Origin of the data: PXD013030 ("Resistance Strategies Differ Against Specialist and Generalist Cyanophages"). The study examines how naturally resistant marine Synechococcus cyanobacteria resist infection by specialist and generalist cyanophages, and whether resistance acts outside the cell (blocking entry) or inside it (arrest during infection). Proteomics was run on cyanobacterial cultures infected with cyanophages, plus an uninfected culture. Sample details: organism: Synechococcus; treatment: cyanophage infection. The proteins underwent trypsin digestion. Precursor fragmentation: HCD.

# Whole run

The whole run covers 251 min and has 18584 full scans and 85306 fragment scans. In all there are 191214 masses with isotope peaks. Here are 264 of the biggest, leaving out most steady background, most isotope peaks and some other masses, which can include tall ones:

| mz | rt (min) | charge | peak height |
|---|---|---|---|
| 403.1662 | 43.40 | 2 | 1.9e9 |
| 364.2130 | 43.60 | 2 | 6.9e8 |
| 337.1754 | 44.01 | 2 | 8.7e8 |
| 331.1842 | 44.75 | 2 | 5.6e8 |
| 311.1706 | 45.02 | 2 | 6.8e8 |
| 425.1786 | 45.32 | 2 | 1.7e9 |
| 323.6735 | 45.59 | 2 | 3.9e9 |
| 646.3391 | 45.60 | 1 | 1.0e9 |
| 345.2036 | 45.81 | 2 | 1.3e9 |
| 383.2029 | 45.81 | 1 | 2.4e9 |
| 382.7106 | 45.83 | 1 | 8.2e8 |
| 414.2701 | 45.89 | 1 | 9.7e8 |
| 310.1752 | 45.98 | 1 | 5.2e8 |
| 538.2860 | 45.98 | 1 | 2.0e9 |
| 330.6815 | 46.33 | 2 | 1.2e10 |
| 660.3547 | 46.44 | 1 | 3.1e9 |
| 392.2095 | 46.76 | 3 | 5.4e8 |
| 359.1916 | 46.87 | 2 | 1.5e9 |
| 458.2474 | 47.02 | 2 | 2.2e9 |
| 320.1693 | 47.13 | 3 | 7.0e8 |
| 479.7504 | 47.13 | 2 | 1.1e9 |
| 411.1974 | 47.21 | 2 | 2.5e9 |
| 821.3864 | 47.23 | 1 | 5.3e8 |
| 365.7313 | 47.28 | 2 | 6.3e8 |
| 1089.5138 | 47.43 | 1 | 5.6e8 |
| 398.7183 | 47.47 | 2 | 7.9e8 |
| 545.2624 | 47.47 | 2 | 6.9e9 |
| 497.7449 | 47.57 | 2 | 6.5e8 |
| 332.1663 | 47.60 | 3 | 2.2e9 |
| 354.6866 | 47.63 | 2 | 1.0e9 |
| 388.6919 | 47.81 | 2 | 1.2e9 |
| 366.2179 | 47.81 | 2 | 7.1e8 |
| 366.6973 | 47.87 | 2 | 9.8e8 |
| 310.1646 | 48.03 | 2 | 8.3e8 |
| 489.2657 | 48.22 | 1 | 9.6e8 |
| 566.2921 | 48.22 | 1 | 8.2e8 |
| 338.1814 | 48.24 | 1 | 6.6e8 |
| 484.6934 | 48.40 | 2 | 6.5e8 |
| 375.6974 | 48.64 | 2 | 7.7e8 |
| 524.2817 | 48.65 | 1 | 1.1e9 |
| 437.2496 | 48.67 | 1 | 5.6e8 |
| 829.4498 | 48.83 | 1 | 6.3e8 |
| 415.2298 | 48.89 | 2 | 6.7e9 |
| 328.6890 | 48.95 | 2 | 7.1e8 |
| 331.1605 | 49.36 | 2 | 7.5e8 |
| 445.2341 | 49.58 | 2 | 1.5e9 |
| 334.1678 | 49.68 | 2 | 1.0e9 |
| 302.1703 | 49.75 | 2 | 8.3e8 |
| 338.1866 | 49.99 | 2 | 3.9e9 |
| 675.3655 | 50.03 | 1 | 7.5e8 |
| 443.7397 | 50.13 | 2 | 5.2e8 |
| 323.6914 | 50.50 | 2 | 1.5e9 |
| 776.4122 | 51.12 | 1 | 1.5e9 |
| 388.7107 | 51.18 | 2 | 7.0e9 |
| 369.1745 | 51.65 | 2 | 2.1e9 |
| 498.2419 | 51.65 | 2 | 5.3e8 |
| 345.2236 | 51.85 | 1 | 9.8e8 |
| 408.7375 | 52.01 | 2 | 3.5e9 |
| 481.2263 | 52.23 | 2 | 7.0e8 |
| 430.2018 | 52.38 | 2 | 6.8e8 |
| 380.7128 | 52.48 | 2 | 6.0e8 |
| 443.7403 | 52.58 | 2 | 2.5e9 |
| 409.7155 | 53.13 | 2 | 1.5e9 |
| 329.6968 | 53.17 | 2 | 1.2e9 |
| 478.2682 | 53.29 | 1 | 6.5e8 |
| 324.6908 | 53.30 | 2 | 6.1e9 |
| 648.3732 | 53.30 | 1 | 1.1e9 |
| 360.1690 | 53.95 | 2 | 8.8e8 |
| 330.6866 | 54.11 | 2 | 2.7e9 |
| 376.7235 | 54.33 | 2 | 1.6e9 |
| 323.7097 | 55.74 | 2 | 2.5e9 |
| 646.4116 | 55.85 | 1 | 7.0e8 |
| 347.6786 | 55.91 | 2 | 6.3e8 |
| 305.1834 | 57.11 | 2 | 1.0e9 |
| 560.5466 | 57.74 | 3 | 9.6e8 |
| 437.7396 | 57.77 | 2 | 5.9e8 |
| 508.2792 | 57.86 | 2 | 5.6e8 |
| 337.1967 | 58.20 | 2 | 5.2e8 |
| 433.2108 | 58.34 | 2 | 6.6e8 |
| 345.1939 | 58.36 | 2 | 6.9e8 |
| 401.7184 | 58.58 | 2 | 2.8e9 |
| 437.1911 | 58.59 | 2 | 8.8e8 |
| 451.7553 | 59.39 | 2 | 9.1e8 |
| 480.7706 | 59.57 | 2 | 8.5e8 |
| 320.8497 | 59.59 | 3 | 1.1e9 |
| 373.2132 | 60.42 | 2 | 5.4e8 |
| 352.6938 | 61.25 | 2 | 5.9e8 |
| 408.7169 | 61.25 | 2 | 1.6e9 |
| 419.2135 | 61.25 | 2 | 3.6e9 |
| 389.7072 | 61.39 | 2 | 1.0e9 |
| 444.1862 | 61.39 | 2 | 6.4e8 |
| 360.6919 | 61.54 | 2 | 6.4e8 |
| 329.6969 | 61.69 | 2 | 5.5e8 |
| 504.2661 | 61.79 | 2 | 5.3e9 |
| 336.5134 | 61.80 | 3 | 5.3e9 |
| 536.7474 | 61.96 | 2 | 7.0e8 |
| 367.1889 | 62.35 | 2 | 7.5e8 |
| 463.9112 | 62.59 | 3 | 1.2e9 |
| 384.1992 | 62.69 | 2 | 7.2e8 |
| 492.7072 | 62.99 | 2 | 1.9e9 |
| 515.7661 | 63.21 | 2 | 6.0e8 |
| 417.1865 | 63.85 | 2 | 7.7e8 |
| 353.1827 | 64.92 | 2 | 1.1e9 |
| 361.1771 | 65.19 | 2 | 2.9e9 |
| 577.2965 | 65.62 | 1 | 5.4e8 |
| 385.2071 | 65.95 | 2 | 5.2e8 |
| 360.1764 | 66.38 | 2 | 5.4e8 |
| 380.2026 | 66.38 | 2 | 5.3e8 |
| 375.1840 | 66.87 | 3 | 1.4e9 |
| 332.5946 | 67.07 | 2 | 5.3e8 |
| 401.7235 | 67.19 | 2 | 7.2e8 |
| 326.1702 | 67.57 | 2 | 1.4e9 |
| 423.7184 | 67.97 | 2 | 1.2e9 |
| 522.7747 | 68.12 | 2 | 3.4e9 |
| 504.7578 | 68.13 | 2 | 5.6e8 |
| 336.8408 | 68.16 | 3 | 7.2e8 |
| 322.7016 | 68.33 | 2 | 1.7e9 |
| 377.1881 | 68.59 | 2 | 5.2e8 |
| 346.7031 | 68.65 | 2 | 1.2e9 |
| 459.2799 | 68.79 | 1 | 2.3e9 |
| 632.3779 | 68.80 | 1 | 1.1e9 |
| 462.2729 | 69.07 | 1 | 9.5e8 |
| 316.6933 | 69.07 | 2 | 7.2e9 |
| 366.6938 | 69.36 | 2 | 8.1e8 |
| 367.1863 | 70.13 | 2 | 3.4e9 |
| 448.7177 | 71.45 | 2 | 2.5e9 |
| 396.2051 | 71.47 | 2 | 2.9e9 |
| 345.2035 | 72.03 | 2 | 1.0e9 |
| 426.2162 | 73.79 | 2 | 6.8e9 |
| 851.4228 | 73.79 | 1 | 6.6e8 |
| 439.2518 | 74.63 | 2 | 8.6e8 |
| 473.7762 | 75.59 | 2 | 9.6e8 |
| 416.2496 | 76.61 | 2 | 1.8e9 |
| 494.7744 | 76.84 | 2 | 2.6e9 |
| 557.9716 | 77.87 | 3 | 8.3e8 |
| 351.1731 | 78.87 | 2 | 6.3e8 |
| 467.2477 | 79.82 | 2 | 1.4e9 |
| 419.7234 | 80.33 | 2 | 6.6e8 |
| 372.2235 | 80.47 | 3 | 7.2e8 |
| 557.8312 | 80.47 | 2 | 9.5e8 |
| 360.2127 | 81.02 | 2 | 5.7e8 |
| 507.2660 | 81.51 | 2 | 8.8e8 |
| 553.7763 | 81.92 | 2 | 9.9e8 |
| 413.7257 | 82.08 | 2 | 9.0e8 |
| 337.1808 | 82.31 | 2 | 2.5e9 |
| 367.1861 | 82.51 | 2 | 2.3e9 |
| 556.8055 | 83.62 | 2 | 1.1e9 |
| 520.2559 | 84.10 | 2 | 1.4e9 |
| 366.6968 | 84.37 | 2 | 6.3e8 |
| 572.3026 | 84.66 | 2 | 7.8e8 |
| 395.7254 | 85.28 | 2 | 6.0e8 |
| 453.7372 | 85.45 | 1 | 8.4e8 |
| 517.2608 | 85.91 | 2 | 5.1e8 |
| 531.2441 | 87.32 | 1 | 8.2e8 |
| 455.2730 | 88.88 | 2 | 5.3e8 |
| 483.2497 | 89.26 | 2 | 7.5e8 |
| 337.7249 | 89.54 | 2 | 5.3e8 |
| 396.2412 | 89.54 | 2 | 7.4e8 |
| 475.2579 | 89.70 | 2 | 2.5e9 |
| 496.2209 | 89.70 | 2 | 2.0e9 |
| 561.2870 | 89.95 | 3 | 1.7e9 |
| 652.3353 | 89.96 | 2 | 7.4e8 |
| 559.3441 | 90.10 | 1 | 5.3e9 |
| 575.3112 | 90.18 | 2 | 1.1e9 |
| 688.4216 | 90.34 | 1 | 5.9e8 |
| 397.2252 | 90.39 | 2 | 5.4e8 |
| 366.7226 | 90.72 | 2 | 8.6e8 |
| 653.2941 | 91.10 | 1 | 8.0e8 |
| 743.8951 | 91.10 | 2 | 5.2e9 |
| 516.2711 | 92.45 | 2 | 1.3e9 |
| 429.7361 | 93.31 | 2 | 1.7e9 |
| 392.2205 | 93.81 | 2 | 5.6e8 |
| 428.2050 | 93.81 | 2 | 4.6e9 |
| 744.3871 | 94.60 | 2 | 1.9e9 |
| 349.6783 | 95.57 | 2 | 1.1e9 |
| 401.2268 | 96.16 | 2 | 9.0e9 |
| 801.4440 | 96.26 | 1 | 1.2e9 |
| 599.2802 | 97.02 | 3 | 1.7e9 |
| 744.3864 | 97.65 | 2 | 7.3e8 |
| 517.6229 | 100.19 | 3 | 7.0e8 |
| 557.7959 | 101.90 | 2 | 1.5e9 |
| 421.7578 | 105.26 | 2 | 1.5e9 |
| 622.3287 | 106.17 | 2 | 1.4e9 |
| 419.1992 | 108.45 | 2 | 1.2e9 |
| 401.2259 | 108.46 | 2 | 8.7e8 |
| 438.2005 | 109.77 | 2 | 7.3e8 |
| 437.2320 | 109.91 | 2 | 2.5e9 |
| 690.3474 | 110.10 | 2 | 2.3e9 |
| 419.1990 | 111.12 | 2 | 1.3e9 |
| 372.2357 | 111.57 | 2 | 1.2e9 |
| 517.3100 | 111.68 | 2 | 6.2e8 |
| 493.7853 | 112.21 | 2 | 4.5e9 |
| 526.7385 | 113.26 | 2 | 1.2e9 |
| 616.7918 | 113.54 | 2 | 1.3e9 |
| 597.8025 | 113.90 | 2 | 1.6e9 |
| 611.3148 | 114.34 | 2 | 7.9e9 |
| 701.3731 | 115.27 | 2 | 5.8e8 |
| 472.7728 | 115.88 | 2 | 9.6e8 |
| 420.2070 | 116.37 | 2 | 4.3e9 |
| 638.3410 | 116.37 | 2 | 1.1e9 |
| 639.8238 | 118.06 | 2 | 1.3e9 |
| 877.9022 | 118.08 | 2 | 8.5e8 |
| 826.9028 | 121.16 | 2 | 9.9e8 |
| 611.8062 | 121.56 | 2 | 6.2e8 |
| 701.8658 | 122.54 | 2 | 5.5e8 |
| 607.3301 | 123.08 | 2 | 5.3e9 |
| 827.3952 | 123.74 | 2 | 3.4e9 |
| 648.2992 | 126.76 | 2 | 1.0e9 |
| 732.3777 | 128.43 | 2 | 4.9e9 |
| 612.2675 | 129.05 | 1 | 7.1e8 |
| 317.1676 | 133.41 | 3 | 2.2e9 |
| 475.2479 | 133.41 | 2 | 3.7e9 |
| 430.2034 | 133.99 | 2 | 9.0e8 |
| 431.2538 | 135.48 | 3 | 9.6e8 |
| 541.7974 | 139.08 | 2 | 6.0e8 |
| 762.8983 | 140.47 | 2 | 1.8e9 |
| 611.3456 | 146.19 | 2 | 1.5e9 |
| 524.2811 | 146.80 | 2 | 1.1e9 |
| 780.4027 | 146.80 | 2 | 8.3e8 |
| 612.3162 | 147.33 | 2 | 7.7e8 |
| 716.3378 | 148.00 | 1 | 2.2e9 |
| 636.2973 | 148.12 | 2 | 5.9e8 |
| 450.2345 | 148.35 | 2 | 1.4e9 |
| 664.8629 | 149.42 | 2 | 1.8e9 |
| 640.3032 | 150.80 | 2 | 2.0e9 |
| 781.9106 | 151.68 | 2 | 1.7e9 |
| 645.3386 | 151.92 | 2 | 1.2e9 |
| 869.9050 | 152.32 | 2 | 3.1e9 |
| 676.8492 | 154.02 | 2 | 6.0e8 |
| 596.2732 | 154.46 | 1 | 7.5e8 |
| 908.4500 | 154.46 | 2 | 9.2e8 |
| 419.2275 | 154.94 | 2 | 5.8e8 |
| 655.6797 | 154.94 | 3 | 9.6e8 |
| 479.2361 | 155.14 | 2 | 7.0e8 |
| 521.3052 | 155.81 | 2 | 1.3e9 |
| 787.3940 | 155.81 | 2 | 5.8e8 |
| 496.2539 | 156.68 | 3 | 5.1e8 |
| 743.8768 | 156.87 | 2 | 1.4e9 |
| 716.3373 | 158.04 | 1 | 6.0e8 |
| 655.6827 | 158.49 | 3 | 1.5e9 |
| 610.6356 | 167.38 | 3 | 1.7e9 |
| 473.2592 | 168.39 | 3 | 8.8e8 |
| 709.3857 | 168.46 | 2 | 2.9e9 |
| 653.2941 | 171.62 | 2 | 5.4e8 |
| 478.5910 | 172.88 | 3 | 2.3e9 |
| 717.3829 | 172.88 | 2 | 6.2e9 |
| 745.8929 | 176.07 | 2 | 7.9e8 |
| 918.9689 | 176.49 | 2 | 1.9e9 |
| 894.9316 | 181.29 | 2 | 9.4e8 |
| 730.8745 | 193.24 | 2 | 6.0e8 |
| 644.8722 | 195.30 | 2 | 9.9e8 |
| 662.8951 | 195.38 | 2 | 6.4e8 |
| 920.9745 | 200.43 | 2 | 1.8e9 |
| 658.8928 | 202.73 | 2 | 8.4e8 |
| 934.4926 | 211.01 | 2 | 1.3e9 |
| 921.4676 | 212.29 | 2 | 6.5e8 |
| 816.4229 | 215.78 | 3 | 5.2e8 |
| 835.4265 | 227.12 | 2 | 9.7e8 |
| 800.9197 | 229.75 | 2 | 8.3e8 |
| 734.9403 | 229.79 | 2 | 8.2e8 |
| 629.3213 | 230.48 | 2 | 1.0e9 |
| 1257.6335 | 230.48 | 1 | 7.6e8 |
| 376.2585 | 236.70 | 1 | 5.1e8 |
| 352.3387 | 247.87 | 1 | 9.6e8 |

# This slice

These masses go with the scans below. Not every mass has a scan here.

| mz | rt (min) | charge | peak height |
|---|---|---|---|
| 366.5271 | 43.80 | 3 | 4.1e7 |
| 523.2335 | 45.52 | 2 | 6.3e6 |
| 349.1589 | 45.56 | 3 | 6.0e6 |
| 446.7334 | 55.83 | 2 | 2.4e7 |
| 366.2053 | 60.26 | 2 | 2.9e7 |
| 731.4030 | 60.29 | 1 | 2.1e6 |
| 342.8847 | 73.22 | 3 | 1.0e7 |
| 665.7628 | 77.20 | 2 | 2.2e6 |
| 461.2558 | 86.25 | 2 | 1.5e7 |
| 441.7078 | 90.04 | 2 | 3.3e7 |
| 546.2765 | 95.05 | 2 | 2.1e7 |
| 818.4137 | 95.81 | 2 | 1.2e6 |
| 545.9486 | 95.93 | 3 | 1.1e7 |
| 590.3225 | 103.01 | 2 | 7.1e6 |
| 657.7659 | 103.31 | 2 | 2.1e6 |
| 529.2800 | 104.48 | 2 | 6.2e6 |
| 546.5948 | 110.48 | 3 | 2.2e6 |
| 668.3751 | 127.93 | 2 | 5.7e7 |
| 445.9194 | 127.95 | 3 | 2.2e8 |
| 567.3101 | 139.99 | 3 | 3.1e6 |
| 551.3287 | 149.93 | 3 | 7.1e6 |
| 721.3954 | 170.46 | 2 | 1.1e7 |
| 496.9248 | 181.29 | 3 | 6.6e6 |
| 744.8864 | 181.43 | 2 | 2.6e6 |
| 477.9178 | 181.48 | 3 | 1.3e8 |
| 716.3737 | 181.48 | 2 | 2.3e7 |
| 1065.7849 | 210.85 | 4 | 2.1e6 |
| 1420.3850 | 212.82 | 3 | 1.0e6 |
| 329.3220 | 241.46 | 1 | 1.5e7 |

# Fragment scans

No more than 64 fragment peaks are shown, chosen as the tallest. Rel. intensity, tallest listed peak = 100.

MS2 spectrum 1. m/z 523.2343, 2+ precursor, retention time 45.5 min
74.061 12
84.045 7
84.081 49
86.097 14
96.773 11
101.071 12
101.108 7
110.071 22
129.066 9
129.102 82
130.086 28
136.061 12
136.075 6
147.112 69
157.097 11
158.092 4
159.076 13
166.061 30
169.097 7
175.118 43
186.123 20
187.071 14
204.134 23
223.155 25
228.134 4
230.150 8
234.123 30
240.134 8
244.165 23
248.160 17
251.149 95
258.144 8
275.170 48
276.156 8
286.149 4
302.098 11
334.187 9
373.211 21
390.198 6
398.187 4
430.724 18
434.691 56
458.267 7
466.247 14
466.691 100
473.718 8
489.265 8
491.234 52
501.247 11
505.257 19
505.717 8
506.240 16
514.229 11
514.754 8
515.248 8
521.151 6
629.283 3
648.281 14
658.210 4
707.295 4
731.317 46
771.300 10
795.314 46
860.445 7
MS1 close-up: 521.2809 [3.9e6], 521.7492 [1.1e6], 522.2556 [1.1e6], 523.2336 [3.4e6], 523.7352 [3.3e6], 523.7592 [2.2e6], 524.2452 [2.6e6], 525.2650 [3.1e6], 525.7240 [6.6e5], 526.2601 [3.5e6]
Annotated peaks: 147.112 = y1 +K, 204.134 = y2 +G, 275.170 = y3 +A, 390.198 = y4 +D, 648.281 = y6 +EE, 795.314 = y7 +M(+15.99), 466.691 = y8 2+ +H, 251.149 = b2 +LH, 398.187 = b3 +M(+15.99), 771.300 = b6 +EED, 129.102 = y1-H2O, 130.086 = y1-NH3, 186.123 = y2-H2O, 258.144 = y3-NH3, 731.317 = y7-CH4SO, 434.691 = y8-CH4SO 2+, 334.187 = b3-CH4SO, 707.295 = b6-CH4SO, 223.155 = a2, 491.234 = precursor-CH4SO 2+, 514.229 = precursor-H2O 2+, 521.151 = int. M(+15.99)EED, 84.045 = Imm-E-H2O, 84.081 = Imm-K-NH3, 86.097 = Imm-L/I, 101.108 = Imm-K, 110.071 = Imm-H
Match: LHM(+15.99)EEDAGK - very high, 99%

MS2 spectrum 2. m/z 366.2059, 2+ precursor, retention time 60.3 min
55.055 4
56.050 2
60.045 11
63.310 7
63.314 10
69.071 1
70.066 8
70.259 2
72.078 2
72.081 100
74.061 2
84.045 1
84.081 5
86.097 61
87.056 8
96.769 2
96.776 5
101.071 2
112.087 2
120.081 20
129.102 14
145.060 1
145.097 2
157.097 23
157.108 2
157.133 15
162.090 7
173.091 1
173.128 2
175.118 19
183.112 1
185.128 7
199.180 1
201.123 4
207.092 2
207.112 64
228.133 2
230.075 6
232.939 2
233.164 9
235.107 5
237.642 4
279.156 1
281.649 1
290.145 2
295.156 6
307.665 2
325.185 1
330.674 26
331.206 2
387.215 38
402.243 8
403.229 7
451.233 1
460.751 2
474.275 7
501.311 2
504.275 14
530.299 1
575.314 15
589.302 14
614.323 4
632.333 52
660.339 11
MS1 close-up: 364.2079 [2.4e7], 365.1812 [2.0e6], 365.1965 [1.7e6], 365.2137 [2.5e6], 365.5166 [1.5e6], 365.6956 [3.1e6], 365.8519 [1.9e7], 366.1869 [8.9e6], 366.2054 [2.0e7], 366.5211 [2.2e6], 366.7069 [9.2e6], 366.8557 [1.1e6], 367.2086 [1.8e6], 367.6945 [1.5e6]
Annotated peaks: 175.118 = y1 +R, 290.145 = y2 +D, 403.229 = y3 +L, 504.275 = y4 +T, 575.314 = y5 +A, 632.333 = y6 +G, 157.097 = b2 +VG, 228.133 = b3 +A, 157.108 = y1-H2O, 279.156 = y5-H2O 2+, 614.323 = y6-H2O, 307.665 = y6-H2O 2+, 129.102 = a2, 145.097 = int. AT-CO, 173.091 = int. AT, 72.081 = Imm-V, 74.061 = Imm-T, 86.097 = Imm-L/I, 112.087 = Imm-R-NH3
Match: VGATLDR - very high, 99%

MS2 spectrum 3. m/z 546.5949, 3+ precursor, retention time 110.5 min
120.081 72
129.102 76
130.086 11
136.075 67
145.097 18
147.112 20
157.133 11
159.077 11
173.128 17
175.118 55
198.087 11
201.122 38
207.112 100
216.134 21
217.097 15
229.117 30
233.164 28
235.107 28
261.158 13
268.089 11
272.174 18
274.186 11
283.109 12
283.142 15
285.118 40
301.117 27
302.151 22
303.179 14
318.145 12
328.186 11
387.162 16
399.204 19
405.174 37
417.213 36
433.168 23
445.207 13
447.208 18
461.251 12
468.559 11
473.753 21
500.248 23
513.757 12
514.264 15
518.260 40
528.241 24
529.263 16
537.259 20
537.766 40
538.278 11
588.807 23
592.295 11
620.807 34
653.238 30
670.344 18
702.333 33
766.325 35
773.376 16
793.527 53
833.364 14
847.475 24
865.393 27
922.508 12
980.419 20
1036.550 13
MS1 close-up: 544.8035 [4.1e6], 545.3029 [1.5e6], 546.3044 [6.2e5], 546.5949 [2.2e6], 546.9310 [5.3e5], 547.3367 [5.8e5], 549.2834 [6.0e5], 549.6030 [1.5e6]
Annotated peaks: 175.118 = y1 +R, 274.186 = y2 +V, 922.508 = y7, 1036.550 = y8 +N, 592.295 = y9 2+ +M(+15.99), 620.807 = y10 2+ +G, 702.333 = y11 2+ +Y, 468.559 = y11 3+, 235.107 = b2 +SF, 588.807 = y10-CH4SO 2+, 217.097 = b2-H2O, 207.112 = a2, 120.081 = Imm-F, 136.075 = Imm-Y
Match: SFYGM(+15.99)NSNYK(+57.02)VVR - moderate, 70%

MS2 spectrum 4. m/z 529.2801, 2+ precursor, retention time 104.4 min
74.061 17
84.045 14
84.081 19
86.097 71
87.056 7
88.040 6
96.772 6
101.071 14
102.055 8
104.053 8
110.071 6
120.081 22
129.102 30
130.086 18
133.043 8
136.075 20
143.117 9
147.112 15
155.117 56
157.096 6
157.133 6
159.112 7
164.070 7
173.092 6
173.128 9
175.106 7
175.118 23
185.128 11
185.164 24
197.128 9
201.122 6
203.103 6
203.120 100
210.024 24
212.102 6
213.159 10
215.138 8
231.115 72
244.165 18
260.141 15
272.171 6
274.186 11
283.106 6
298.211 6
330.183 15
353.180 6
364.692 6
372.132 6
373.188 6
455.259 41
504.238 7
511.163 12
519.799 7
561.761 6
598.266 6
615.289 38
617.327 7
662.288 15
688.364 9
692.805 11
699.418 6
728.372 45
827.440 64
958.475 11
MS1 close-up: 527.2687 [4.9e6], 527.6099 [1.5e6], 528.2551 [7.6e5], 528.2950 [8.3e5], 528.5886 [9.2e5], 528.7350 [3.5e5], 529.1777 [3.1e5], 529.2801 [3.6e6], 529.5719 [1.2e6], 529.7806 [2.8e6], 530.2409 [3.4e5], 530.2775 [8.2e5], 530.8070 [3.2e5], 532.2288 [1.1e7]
Annotated peaks: 147.112 = y1 +K, 244.165 = y2 +P, 455.259 = y4 +PN, 615.289 = y5 +C(+57.02), 728.372 = y6 +I, 364.692 = y6 2+, 827.440 = y7 +V, 958.475 = y8 +M, 231.115 = b2 +VM, 330.183 = b3 +V, 129.102 = y1-H2O, 130.086 = y1-NH3, 598.266 = y5-NH3, 203.120 = a2, 185.164 = int. VI-CO, 212.102 = int. PN, 213.159 = int. VI, 372.132 = int. C(+57.02)PN, 373.188 = int. VIC(+57.02), 84.081 = Imm-K-NH3, 86.097 = Imm-L/I, 87.056 = Imm-N, 104.053 = Imm-M, 133.043 = Imm-C(cam)
Match: VMVIC(+57.02)PNPK - very high, 99%

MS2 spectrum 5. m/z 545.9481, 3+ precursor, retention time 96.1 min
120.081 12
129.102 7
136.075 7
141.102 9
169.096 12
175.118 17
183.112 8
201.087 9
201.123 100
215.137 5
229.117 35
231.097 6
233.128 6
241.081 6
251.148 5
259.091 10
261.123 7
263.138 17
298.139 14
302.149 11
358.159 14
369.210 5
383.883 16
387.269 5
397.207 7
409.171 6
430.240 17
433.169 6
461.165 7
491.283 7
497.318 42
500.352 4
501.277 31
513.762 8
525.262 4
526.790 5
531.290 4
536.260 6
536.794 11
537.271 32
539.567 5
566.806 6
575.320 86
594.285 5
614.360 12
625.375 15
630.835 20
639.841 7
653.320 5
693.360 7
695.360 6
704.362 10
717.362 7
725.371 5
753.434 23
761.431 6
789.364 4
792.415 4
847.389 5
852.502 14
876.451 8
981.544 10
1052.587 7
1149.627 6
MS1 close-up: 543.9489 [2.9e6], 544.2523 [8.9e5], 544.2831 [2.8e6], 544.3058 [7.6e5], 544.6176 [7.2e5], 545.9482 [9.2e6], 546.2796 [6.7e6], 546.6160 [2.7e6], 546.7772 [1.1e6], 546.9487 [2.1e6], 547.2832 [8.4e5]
Annotated peaks: 175.118 = y1 +R, 497.318 = y4 +PPK, 625.375 = y5 +Q, 753.434 = y6 +Q, 852.502 = y7 +V, 981.544 = y8 +E, 1052.587 = y9 +A, 526.790 = y9 2+, 1149.627 = y10 +P, 575.320 = y10 2+, 639.841 = y11 2+ +E, 704.362 = y12 2+ +E, 229.117 = b2 +DL, 358.159 = b3 +E, 566.806 = y10-NH3 2+, 630.835 = y11-H2O 2+, 695.360 = y12-H2O 2+, 201.123 = a2, 141.102 = int. PA-CO, 169.096 = int. PA, 201.087 = int. AE, 231.097 = int. EE-CO, 241.081 = int. EE-H2O, 259.091 = int. EE, 298.139 = int. EPA, 397.207 = int. PAEV, 525.262 = int. PAEVQ, 653.320 = int. PAEVQQ
Match: DLEEPAEVQQPPKR - very high, 99%

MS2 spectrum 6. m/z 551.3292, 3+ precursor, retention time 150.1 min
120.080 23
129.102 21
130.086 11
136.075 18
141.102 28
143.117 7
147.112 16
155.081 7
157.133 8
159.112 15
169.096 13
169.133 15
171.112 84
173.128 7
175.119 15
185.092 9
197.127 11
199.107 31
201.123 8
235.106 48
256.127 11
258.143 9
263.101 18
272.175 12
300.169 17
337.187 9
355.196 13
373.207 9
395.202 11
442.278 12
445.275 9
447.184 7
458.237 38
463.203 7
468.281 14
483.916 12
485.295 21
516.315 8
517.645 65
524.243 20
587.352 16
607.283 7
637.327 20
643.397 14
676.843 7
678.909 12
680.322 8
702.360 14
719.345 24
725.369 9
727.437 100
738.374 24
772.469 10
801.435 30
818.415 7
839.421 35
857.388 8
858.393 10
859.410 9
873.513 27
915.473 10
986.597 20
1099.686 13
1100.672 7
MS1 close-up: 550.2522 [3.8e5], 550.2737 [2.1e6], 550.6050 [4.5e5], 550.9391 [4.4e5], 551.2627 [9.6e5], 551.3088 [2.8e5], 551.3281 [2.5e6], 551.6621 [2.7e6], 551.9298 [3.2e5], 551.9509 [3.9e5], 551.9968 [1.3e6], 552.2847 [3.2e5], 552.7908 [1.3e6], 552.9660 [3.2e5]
Annotated peaks: 147.112 = y1 +K, 445.275 = y4 +GIQ, 516.315 = y5 +A, 587.352 = y6 +A, 772.469 = y7 +K(+57.02), 873.513 = y8 +T, 986.597 = y9 +I, 1099.686 = y10 +L, 643.397 = y12 2+ +SV, 678.909 = y13 2+ +A, 727.437 = y14 2+ +P, 517.645 = y15 3+ +P, 199.107 = b2 +TP, 129.102 = y1-H2O, 130.086 = y1-NH3, 258.143 = y2-NH3, 485.295 = y9-NH3 2+, 171.112 = a2, 256.127 = int. PAS, 355.196 = int. PASV, 468.281 = int. PASVL
Match: TPPASVLITK(+57.02)AAGIQK - high, 90%

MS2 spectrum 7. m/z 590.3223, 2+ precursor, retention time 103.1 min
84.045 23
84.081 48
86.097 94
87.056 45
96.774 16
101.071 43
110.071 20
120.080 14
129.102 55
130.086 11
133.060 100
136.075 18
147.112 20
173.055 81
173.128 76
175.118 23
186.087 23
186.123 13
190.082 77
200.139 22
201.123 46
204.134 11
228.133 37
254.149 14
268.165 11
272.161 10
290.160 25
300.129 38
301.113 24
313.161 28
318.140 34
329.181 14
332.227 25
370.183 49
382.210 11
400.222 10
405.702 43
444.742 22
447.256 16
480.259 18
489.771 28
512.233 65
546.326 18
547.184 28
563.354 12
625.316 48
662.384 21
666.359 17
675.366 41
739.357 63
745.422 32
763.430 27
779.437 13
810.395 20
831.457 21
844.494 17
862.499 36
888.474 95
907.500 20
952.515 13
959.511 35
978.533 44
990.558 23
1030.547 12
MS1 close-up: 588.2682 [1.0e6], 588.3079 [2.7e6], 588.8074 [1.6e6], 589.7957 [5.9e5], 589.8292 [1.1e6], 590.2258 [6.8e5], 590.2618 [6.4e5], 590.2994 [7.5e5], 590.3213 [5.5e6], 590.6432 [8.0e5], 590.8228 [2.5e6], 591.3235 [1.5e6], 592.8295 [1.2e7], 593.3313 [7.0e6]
Annotated peaks: 133.060 = y1 +N, 190.082 = y2 +G, 318.140 = y3 +Q, 662.384 = b6, 763.430 = b7 +T, 862.499 = b8 +V, 990.558 = b9 +Q, 173.055 = y2-NH3, 300.129 = y3-H2O, 301.113 = y3-NH3, 745.422 = b7-H2O, 844.494 = b8-H2O, 1030.547 = b10-NH3, 254.149 = int. VAT-H2O, 272.161 = int. VAT, 329.181 = int. TVQ, 84.045 = Imm-Q-NH3, 84.081 = Imm-K-NH3, 86.097 = Imm-L/I, 87.056 = Imm-N, 101.071 = Imm-Q, 136.075 = Imm-Y
Match: KLSYVATVQGN - very high, 99%

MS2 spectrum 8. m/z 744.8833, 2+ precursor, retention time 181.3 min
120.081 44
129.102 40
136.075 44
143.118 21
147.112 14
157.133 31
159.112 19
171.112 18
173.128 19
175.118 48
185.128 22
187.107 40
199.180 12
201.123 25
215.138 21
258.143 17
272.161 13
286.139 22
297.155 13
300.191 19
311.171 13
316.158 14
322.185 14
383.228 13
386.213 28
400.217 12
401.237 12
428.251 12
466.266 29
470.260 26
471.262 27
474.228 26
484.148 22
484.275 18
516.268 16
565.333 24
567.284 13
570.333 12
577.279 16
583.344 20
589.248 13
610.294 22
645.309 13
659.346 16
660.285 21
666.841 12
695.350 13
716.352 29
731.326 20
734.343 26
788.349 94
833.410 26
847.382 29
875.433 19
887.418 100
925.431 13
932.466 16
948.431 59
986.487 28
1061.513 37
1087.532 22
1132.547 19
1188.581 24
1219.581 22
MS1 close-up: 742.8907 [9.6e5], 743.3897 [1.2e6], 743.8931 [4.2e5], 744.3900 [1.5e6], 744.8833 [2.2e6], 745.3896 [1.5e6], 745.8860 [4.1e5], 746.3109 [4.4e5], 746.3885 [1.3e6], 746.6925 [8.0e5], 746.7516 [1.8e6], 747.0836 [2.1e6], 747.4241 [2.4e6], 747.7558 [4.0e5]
Annotated peaks: 175.118 = y1 +R, 322.185 = y2 +F, 516.268 = y3 +H(+57.02), 645.309 = y4 +E, 716.352 = y5 +A, 847.382 = y6 +M, 948.431 = y7 +T, 1061.513 = y8 +L, 1132.547 = y9 +A, 1219.581 = y10 +S, 610.294 = y10 2+, 666.841 = y11 2+ +L, 695.350 = y12 2+ +G, 428.251 = b5, 129.102 = a2, 258.143 = int. GLS, 272.161 = int. LSA, 120.081 = Imm-F
Match: VGLSALTMAEH(+57.02)FR - moderate, 75%

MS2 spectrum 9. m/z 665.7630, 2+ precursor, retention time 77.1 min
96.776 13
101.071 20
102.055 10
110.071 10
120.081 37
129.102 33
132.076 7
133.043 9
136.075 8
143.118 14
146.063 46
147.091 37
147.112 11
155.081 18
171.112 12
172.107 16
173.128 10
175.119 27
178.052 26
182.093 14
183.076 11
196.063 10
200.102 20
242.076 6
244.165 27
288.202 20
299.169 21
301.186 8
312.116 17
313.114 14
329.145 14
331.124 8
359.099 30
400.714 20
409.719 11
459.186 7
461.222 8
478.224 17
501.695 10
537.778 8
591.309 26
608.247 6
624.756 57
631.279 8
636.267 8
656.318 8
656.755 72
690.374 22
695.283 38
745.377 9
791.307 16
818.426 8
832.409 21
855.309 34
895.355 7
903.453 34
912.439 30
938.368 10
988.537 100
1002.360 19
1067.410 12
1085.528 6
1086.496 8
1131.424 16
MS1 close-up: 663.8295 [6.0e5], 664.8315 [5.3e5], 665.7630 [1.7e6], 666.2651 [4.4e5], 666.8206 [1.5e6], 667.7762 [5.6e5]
Annotated peaks: 147.112 = y1 +K, 244.165 = y2 +P, 301.186 = y3 +G, 461.222 = y4 +C(+57.02), 608.247 = y5 +M(+15.99), 695.283 = y6 +S, 855.309 = y7 +C(+57.02), 501.695 = y8 2+ +F, 1131.424 = y9 +E, 200.102 = b2 +QA, 329.145 = b3 +E, 129.102 = y1-H2O, 182.093 = b2-H2O, 183.076 = b2-NH3, 312.116 = b3-NH3, 459.186 = b4-NH3, 101.071 = a1, 172.107 = a2, 656.755 = precursor-H2O 2+, 102.055 = Imm-E, 120.081 = Imm-F, 133.043 = Imm-C(cam)
Match: QAEFC(+57.02)SM(+15.99)C(+57.02)GPK - very high, 99%

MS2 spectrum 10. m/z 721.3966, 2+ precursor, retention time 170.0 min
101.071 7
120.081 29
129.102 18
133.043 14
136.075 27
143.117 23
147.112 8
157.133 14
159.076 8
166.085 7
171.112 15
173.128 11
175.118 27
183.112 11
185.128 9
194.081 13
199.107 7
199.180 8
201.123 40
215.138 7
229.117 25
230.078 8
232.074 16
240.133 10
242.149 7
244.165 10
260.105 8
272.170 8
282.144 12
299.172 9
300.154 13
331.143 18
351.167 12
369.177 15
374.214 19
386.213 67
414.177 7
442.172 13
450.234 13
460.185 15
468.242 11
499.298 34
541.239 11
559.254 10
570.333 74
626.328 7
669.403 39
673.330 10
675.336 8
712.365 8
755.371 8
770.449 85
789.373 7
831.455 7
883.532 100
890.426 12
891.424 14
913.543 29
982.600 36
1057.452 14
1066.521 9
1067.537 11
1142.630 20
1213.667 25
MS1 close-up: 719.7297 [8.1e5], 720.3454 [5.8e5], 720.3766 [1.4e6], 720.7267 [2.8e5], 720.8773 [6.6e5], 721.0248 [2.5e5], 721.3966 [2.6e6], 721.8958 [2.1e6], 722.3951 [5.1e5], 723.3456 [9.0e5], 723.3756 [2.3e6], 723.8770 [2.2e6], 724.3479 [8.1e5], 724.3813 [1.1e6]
Annotated peaks: 175.118 = y1 +R, 386.213 = y3 +PN, 499.298 = y4 +L, 570.333 = y5 +A, 669.403 = y6 +V, 770.449 = y7 +T, 883.532 = y8 +L, 982.600 = y9 +V, 1142.630 = y10 +C(+57.02), 1213.667 = y11 +A, 229.117 = b2 +EV, 300.154 = b3 +A, 460.185 = b4 +C(+57.02), 559.254 = b5 +V, 282.144 = b3-H2O, 442.172 = b4-H2O, 541.239 = b5-H2O, 755.371 = b7-H2O, 201.123 = a2, 143.117 = int. VA-CO, 157.133 = int. AL-CO, 171.112 = int. VA, 185.128 = int. AL, 215.138 = int. LT, 232.074 = int. AC(+57.02), 260.105 = int. C(+57.02)V, 331.143 = int. VAC(+57.02), 133.043 = Imm-C(cam)
Match: EVAC(+57.02)VLTVALPNR - very high, 99%

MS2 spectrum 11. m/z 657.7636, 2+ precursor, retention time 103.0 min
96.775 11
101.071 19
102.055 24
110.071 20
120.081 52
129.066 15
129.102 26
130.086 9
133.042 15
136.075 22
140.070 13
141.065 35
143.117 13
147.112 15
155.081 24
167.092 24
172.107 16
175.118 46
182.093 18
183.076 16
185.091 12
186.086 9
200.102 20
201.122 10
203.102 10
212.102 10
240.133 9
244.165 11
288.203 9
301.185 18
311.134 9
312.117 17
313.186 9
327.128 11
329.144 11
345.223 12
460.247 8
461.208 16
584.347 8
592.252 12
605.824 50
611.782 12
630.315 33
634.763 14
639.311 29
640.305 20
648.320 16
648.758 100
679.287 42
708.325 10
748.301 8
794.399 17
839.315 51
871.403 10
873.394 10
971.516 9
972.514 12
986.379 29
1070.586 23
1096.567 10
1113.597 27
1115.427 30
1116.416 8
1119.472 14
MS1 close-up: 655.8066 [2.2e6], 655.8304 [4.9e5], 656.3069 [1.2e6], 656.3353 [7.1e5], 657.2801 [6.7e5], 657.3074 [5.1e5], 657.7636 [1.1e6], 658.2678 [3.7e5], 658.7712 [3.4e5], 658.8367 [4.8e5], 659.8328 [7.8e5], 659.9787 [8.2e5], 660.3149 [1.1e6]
Against scan 9, the neutral mass is about 16.00 Da lighter. The peaks in common include scan 9's b2, b3, y1, y2 and y3. Moved by the same mass: that scan's y5 to 592.252, y6 to 679.287, y7 to 839.315, y9 to 1115.427.
Annotated peaks: 147.112 = y1 +K, 244.165 = y2 +P, 301.185 = y3 +G, 461.208 = y4 +C(+57.02), 592.252 = y5 +M, 679.287 = y6 +S, 839.315 = y7 +C(+57.02), 986.379 = y8 +F, 1115.427 = y9 +E, 200.102 = b2 +QA, 329.144 = b3 +E, 129.102 = y1-H2O, 130.086 = y1-NH3, 182.093 = b2-H2O, 183.076 = b2-NH3, 311.134 = b3-H2O, 312.117 = b3-NH3, 101.071 = a1, 172.107 = a2, 648.758 = precursor-H2O 2+, 102.055 = Imm-E, 120.081 = Imm-F, 133.042 = Imm-C(cam)
Match: QAEFC(+57.02)SMC(+57.02)GPK - very high, 99%

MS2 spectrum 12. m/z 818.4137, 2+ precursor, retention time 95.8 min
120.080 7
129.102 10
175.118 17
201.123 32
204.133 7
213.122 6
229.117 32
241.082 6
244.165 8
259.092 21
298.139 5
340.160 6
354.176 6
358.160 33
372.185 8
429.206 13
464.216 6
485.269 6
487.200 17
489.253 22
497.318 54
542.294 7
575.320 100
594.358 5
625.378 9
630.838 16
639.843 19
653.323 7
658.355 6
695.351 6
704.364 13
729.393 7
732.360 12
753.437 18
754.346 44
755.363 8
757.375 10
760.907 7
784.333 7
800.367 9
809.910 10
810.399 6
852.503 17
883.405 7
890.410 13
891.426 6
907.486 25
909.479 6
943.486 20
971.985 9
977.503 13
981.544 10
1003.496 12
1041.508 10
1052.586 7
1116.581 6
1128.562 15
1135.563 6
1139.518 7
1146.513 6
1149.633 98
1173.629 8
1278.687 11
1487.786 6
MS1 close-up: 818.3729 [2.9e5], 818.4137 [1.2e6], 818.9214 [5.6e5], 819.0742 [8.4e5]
The same neutral mass as scan 5, in a different charge state and at about the same time. Shared peaks include that scan's y6, y7, y8, y9, y10, y10 2+, y11 2+ and y12 2+.
Annotated peaks: 175.118 = y1 +R, 497.318 = y4 +PPK, 625.378 = y5 +Q, 753.437 = y6 +Q, 852.503 = y7 +V, 981.544 = y8 +E, 1052.586 = y9 +A, 1149.633 = y10 +P, 575.320 = y10 2+, 1278.687 = y11 +E, 639.843 = y11 2+, 704.364 = y12 2+ +E, 760.907 = y13 2+ +L, 229.117 = b2 +DL, 358.160 = b3 +E, 487.200 = b4 +E, 784.333 = b7 +PAE, 883.405 = b8 +V, 1139.518 = b10 +QQ, 630.838 = y11-H2O 2+, 695.351 = y12-H2O 2+, 201.123 = a2, 809.910 = precursor-NH3 2+, 241.082 = int. EE-H2O, 259.092 = int. EE, 298.139 = int. EPA, 354.176 = int. QQP, 653.323 = int. PAEVQQ
Match: DLEEPAEVQQPPKR - high, 90%

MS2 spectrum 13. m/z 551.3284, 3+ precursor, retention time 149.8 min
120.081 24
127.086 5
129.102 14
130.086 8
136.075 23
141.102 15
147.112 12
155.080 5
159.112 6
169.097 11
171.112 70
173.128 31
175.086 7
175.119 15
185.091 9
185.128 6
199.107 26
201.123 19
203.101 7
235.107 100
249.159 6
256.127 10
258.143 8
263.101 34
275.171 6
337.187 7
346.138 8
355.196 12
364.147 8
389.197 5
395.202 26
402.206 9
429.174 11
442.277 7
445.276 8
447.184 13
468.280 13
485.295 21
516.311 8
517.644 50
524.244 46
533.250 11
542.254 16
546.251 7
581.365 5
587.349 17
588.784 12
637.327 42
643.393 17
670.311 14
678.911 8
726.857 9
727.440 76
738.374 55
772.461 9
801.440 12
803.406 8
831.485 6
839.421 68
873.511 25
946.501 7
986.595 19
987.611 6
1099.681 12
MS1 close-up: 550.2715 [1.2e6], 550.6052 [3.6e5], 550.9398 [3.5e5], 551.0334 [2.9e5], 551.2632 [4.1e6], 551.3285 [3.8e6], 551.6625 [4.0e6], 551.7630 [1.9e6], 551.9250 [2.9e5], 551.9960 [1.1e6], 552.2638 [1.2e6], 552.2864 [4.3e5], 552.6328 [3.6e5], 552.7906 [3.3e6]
Same precursor as scan 6 and at about the same time. Shared peaks include scan 6's y7, y8, y9, y10, y12 2+, y13 2+, y14 2+ and y15 3+.
Annotated peaks: 147.112 = y1 +K, 275.171 = y2 +Q, 445.276 = y4 +GI, 516.311 = y5 +A, 587.349 = y6 +A, 772.461 = y7 +K(+57.02), 873.511 = y8 +T, 986.595 = y9 +I, 1099.681 = y10 +L, 643.393 = y12 2+ +SV, 678.911 = y13 2+ +A, 727.440 = y14 2+ +P, 485.295 = y14 3+, 517.644 = y15 3+ +P, 199.107 = b2 +TP, 129.102 = y1-H2O, 130.086 = y1-NH3, 258.143 = y2-NH3, 171.112 = a2, 256.127 = int. PAS, 355.196 = int. PASV, 468.280 = int. PASVL, 581.365 = int. PASVLI
Match: TPPASVLITK(+57.02)AAGIQK - high, 90%

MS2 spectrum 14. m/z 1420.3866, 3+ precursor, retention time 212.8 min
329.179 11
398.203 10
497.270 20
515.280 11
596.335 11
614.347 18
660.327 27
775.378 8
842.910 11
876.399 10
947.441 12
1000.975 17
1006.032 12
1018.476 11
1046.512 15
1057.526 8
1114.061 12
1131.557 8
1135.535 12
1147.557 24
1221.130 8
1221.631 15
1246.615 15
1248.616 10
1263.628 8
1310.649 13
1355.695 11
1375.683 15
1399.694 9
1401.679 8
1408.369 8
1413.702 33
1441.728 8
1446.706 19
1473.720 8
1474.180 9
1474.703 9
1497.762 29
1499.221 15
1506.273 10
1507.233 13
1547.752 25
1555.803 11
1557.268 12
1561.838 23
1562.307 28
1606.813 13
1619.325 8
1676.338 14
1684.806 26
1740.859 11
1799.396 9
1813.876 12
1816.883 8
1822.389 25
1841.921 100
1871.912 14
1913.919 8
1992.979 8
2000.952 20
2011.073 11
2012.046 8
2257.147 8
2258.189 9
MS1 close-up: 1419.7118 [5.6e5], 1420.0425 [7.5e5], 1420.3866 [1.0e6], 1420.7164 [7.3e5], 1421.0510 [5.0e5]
Annotated peaks: 660.327 = y5, 876.399 = y7 +TD, 1046.512 = y9 +GL, 1147.557 = y10 +T, 1246.615 = y11 +V, 1375.683 = y12 +E, 1446.706 = y13 +A, 1547.752 = y14 +T, 1684.806 = y15 +H, 842.910 = y15 2+, 1913.919 = y17 +TQ, 2000.952 = y18 +S, 1000.975 = y18 2+, 1057.526 = y19 2+ +I, 1114.061 = y20 2+ +L, 1221.130 = y22 2+ +TI, 1399.694 = y25 2+ +EID, 1497.762 = y27 2+ +PV, 1561.838 = y28 2+ +K, 1619.325 = y29 2+ +D, 1676.338 = y30 2+ +N, 1740.859 = y31 2+ +E, 1822.389 = y32 2+ +Y, 1871.912 = y33 2+ +V, 329.179 = b3 +TQV, 515.280 = b5 +SV, 614.347 = b6 +V, 1135.535 = b10, 1263.628 = b11 +K, 1816.883 = b16, 1355.695 = b24 2+, 1441.728 = b26 2+ +TA, 1506.273 = b27 2+ +E, 1555.803 = b28 2+ +V, 1799.396 = b33 2+, 1813.876 = y32-NH3 2+, 398.203 = b4-H2O, 497.270 = b5-H2O, 596.335 = b6-H2O, 1413.702 = precursor-H2O 3+, 1221.631 = y22 2+ 13C
Match: TQVSVVYENDKPVEIDTILISTQHTAEVTGLTDEQEVR at M+2 - very high, 99%

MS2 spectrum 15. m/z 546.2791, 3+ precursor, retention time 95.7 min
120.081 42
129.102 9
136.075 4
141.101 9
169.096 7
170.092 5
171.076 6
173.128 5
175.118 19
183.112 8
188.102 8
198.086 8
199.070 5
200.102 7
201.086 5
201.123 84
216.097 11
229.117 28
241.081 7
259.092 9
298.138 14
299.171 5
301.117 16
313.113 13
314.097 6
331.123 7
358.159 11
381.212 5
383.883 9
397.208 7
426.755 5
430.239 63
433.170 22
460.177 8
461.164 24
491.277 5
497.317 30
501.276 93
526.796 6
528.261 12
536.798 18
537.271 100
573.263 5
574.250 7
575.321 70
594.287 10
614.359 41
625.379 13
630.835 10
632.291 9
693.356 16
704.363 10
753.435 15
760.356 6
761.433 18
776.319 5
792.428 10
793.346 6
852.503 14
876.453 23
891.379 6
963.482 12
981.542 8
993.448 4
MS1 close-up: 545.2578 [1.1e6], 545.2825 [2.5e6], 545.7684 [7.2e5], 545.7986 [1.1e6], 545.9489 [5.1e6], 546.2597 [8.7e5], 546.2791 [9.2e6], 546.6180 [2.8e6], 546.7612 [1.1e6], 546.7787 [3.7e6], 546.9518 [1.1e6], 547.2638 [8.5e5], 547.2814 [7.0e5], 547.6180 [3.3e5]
Annotated peaks: 175.118 = y1 +R, 497.317 = y4 +PPK, 625.379 = y5 +Q, 753.435 = y6 +Q, 852.503 = y7 +V, 426.755 = y7 2+, 981.542 = y8 +E, 491.277 = y8 2+, 526.796 = y9 2+ +A, 575.321 = y10 2+ +P, 704.363 = y12 2+ +EE, 229.117 = b2 +DL, 358.159 = b3 +E, 630.835 = y11-H2O 2+, 993.448 = b9-H2O, 201.123 = a2, 298.138 = int. EPA, 397.208 = int. PAEV
Match: DLEEPAEVQQPPKR at M+1 - high, 90%

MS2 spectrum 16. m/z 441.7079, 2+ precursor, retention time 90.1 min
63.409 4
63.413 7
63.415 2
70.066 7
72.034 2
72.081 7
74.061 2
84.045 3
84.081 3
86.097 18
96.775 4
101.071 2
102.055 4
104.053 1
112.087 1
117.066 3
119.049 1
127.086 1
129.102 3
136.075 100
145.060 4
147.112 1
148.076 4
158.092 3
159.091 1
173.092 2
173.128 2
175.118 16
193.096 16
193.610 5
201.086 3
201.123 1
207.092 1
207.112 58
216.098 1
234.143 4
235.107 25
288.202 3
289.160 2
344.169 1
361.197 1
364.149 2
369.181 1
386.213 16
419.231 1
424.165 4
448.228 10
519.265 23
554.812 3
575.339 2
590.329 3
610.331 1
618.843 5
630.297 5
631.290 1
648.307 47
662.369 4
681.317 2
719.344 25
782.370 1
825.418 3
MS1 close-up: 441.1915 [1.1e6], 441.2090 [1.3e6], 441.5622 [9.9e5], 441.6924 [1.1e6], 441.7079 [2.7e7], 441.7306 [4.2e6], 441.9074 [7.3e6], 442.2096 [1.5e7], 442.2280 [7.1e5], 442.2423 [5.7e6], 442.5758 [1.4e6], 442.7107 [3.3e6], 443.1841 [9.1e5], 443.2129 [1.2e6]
Annotated peaks: 175.118 = y1 +R, 361.197 = y2 +W, 448.228 = y3 +S, 519.265 = y4 +A, 648.307 = y5 +E, 719.344 = y6 +A, 235.107 = b2 +YA, 364.149 = b3 +E, 158.092 = y1-NH3, 344.169 = y2-NH3, 630.297 = y5-H2O, 207.112 = a2, 173.092 = int. AE-CO, 201.086 = int. AE, 84.045 = Imm-E-H2O, 102.055 = Imm-E, 112.087 = Imm-R-NH3, 136.075 = Imm-Y, 159.091 = Imm-W
Match: YAEASWR - very high, 99%

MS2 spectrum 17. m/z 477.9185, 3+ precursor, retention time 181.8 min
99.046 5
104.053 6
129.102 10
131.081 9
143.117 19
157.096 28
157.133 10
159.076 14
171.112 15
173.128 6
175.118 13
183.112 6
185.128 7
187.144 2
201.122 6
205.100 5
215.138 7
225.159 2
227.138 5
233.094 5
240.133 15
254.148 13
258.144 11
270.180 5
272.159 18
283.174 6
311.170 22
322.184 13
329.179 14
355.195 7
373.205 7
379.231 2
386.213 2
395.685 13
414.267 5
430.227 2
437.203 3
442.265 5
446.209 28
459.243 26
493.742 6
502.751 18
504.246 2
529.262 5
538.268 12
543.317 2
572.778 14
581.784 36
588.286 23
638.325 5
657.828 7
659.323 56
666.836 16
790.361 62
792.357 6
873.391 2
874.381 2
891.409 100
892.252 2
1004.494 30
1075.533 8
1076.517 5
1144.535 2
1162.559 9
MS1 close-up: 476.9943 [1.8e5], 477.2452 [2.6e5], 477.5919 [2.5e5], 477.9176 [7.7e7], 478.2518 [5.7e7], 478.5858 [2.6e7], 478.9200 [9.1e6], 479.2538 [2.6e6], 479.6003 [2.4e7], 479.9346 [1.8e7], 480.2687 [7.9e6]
Annotated peaks: 175.118 = y1 +R, 322.184 = y2 +F, 459.243 = y3 +H, 588.286 = y4 +E, 659.323 = y5 +A, 790.361 = y6 +M, 395.685 = y6 2+, 891.409 = y7 +T, 446.209 = y7 2+, 1004.494 = y8 +L, 502.751 = y8 2+, 1075.533 = y9 +A, 538.268 = y9 2+, 1162.559 = y10 +S, 581.784 = y10 2+, 638.325 = y11 2+ +L, 666.836 = y12 2+ +G, 157.096 = b2 +VG, 270.180 = b3 +L, 873.391 = y7-H2O, 874.381 = y7-NH3, 437.203 = y7-H2O 2+, 493.742 = y8-H2O 2+, 529.262 = y9-H2O 2+, 572.778 = y10-H2O 2+, 657.828 = y12-H2O 2+, 129.102 = a2, 131.081 = int. SA-CO, 143.117 = int. GL-CO, 157.133 = int. AL-CO, 159.076 = int. SA, 171.112 = int. GL, 173.128 = int. LS-CO, 183.112 = int. LS-H2O, 185.128 = int. AL, 187.144 = int. LT-CO, 201.122 = int. LS, 205.100 = int. TM-CO, 215.138 = int. LT, 233.094 = int. TM, 240.133 = int. GLS-H2O, 254.148 = int. LSA-H2O, 258.144 = int. GLS, 272.159 = int. LSA, 329.179 = int. GLSA, 373.205 = int. SALT, 104.053 = Imm-M
Match: VGLSALTMAEHFR - very high, 99%

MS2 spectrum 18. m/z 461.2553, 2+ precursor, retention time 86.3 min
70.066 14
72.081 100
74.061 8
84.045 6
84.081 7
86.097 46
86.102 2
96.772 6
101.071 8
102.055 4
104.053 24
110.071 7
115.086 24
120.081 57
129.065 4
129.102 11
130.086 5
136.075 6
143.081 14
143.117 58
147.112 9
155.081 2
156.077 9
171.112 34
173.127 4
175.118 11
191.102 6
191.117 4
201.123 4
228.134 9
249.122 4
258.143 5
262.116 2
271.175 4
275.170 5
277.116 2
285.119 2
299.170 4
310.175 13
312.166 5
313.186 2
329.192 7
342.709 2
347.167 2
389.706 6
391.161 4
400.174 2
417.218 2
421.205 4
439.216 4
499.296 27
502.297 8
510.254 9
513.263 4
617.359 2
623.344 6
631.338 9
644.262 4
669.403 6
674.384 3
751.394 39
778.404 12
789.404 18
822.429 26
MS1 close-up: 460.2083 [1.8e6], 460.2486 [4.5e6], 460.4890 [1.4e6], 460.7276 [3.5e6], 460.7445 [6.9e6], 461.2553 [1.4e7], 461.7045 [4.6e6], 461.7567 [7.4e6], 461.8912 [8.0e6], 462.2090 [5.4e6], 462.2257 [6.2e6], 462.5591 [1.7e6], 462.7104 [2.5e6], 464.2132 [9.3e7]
Annotated peaks: 147.112 = y1 +K, 310.175 = y2 +Y, 439.216 = y3 +E, 510.254 = y4 +A, 751.394 = y7 +GAI, 822.429 = y8 +A, 171.112 = b2 +VA, 228.134 = b3 +G, 299.170 = b4 +A, 129.102 = y1-H2O, 130.086 = y1-NH3, 421.205 = y3-H2O, 143.117 = a2, 271.175 = a4, 101.071 = int. AG-CO, 129.065 = int. AG, 313.186 = int. AGAI, 72.081 = Imm-V, 84.045 = Imm-E-H2O, 84.081 = Imm-K-NH3, 86.097 = Imm-L/I, 102.055 = Imm-E, 136.075 = Imm-Y
Match: VAGAIAEYK - very high, 99%

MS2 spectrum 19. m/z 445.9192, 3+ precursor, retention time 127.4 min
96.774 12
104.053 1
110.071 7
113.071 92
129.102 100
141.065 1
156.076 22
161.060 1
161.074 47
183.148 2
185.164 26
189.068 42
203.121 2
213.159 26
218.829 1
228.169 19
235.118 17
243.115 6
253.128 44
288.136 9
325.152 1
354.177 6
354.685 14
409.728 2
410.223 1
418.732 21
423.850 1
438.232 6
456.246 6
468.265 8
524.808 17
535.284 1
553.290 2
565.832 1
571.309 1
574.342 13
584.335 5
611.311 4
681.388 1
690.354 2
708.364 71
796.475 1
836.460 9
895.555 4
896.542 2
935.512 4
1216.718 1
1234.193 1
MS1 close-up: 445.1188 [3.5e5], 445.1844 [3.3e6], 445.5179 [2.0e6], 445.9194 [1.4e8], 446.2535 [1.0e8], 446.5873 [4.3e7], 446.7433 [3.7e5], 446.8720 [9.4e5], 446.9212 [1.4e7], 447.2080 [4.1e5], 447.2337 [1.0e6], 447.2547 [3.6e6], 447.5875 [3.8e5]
Annotated peaks: 156.076 = y1 +H, 253.128 = y2 +P, 354.177 = y3 +T, 611.311 = y6 +GSI, 708.364 = y7 +P, 354.685 = y7 2+, 836.460 = y8 +K, 418.732 = y8 2+, 468.265 = y9 2+ +V, 524.808 = y10 2+ +L, 574.342 = y11 2+ +V, 189.068 = b2 +GM, 288.136 = b3 +V, 235.118 = y2-H2O, 690.354 = y7-H2O, 409.728 = y8-H2O 2+, 410.223 = y8-NH3 2+, 565.832 = y11-NH3 2+, 161.074 = a2, 185.164 = int. VL-CO, 213.159 = int. VL, 228.169 = int. VK, 456.246 = int. PGSIT, 104.053 = Imm-M, 110.071 = Imm-H
Match: GMVLVKPGSITPH - very high, 99%

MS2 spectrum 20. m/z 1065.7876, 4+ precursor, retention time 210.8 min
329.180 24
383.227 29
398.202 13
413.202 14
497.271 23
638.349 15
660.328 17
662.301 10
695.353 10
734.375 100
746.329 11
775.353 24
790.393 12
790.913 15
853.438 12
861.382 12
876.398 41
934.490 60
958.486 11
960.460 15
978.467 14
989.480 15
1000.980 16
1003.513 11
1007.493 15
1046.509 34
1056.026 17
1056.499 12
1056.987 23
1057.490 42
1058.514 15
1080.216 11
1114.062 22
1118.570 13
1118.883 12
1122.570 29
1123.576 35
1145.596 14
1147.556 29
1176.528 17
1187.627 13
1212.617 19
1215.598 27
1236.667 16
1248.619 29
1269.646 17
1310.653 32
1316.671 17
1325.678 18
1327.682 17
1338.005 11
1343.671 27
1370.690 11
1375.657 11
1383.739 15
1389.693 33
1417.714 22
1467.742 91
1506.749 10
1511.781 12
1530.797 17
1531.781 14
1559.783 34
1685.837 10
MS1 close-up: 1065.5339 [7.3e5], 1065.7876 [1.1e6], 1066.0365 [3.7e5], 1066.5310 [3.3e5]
Annotated peaks: 660.328 = y5, 775.353 = y6 +D, 876.398 = y7 +T, 989.480 = y8 +L, 1046.509 = y9 +G, 1147.556 = y10 +T, 1375.657 = y12 +EV, 1000.980 = y18 2+, 1114.062 = y20 2+ +LI, 1215.598 = y32 3+, 1248.619 = y33 3+ +V, 1310.653 = y35 3+ +SV, 1343.671 = y36 3+ +V, 329.180 = b3 +TQV, 1506.749 = b27 2+, 1212.617 = y22-NH3 2+, 1269.646 = y23-H2O 2+, 398.202 = b4-H2O, 497.271 = b5-H2O, 1685.837 = b15-NH3, 1007.493 = b18-H2O 2+
Match: TQVSVVYEN(+0.98)DKPVEIDTILISTQHTAEVTGLTDEQEVR at M+2 - moderate, 80% or TQVSVVYENDKPVEIDTILISTQHTAEVTGLTDEQEVR at M+3 - very low, 10%
The extra dalton could be deamidation or an isotope peak.

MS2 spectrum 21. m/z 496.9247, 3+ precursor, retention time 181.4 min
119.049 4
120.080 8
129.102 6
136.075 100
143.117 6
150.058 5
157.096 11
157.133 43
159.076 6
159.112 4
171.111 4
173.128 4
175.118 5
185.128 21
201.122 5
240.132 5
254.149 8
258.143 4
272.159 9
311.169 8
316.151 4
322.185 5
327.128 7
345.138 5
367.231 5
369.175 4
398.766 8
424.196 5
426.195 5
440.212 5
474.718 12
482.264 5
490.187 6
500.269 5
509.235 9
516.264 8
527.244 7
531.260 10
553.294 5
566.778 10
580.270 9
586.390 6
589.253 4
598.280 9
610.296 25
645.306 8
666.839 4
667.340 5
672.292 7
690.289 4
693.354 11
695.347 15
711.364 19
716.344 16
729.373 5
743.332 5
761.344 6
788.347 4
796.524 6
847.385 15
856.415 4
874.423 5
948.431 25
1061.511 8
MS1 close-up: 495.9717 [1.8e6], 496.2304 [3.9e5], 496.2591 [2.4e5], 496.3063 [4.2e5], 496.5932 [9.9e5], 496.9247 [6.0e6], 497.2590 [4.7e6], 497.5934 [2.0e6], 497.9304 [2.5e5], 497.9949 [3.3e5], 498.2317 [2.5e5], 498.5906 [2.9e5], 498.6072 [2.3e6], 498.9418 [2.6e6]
Compared with scan 17, this peptide measures about 57.02 Da heavier. The peaks in common include scan 17's b2, y1 and y2. Moved by the same mass, divided by the ion's charge: scan 17's y3 to 516.264, y4 to 645.306, y5 to 716.344, y6 to 847.385, y6 2+ to 424.196.
Annotated peaks: 175.118 = y1 +R, 322.185 = y2 +F, 516.264 = y3 +H(+57.02), 645.306 = y4 +E, 716.344 = y5 +A, 847.385 = y6 +M, 424.196 = y6 2+, 948.431 = y7 +T, 474.718 = y7 2+, 1061.511 = y8 +L, 531.260 = y8 2+, 566.778 = y9 2+ +A, 610.296 = y10 2+ +S, 666.839 = y11 2+ +L, 695.347 = y12 2+ +G, 157.096 = b2 +VG, 129.102 = a2, 240.132 = int. GLS-H2O, 254.149 = int. LSA-H2O, 258.143 = int. GLS, 272.159 = int. LSA, 120.080 = Imm-F, 667.340 = y11 2+ 13C
Match: VGLSALTMAEH(+57.02)FR - high, 90%

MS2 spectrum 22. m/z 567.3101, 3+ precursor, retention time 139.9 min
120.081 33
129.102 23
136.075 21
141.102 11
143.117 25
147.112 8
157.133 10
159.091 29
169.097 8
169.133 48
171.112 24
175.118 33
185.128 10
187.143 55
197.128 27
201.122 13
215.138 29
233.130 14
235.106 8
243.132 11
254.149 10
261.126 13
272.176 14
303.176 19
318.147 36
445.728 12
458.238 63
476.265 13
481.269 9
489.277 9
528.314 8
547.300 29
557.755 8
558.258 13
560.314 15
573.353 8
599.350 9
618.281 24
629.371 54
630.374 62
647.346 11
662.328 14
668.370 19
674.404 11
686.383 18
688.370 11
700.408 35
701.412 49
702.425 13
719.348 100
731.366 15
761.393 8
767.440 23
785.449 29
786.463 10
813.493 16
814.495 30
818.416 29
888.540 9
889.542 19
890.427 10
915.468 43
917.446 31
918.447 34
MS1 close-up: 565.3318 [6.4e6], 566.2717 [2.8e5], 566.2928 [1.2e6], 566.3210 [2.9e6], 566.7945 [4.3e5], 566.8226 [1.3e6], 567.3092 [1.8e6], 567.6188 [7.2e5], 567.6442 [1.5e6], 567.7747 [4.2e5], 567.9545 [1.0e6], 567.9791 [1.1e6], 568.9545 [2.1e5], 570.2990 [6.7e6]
Annotated peaks: 175.118 = y1 +R, 476.265 = y4 +MLG, 547.300 = y5 +A, 662.328 = y6 +D, 719.348 = y7 +G, 818.416 = y8 +V, 915.468 = y9 +P, 458.238 = y9 2+, 528.314 = b5, 599.350 = b6 +A, 686.383 = b7 +S, 785.449 = b8 +V, 668.370 = b7-H2O, 767.440 = b8-H2O, 254.149 = int. PVG
Match: ATGK(+57.02)IASVPVGDAMLGR - low, 40% or (+57.02)-ATGKIASVPVGDAMLGR - very low, 30%
The peaks do not settle the modification site.

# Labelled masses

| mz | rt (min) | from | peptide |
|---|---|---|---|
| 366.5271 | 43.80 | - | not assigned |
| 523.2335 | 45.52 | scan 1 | LHM(+15.99)EEDAGK |
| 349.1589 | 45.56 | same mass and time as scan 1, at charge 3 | LHM(+15.99)EEDAGK |
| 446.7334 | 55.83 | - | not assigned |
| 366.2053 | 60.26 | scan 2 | VGATLDR |
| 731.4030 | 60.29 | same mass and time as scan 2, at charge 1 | VGATLDR |
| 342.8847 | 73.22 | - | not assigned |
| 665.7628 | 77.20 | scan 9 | QAEFC(+57.02)SM(+15.99)C(+57.02)GPK |
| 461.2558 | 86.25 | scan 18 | VAGAIAEYK |
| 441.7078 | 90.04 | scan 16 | YAEASWR |
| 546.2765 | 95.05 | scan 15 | DLEEPAEVQQPPKR at M+1 |
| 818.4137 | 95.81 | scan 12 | DLEEPAEVQQPPKR |
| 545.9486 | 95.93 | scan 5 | DLEEPAEVQQPPKR |
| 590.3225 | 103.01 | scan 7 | KLSYVATVQGN |
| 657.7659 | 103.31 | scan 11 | QAEFC(+57.02)SMC(+57.02)GPK |
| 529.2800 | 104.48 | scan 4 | VMVIC(+57.02)PNPK |
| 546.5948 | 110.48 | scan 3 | SFYGM(+15.99)NSNYK(+57.02)VVR (uncertain) |
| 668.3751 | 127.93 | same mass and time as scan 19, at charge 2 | GMVLVKPGSITPH |
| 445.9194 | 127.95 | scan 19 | GMVLVKPGSITPH |
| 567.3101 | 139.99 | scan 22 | ATGK(+57.02)IASVPVGDAMLGR (only a guess) |
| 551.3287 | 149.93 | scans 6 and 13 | TPPASVLITK(+57.02)AAGIQK |
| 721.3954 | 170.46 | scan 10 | EVAC(+57.02)VLTVALPNR |
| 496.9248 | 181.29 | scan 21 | VGLSALTMAEH(+57.02)FR |
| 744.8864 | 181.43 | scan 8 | VGLSALTMAEH(+57.02)FR (uncertain) |
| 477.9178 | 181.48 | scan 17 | VGLSALTMAEHFR |
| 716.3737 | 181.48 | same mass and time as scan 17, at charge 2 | VGLSALTMAEHFR |
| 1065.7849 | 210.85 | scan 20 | TQVSVVYEN(+0.98)DKPVEIDTILISTQHTAEVTGLTDEQEVR at M+2 (uncertain) |
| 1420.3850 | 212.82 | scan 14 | TQVSVVYENDKPVEIDTILISTQHTAEVTGLTDEQEVR at M+2 |
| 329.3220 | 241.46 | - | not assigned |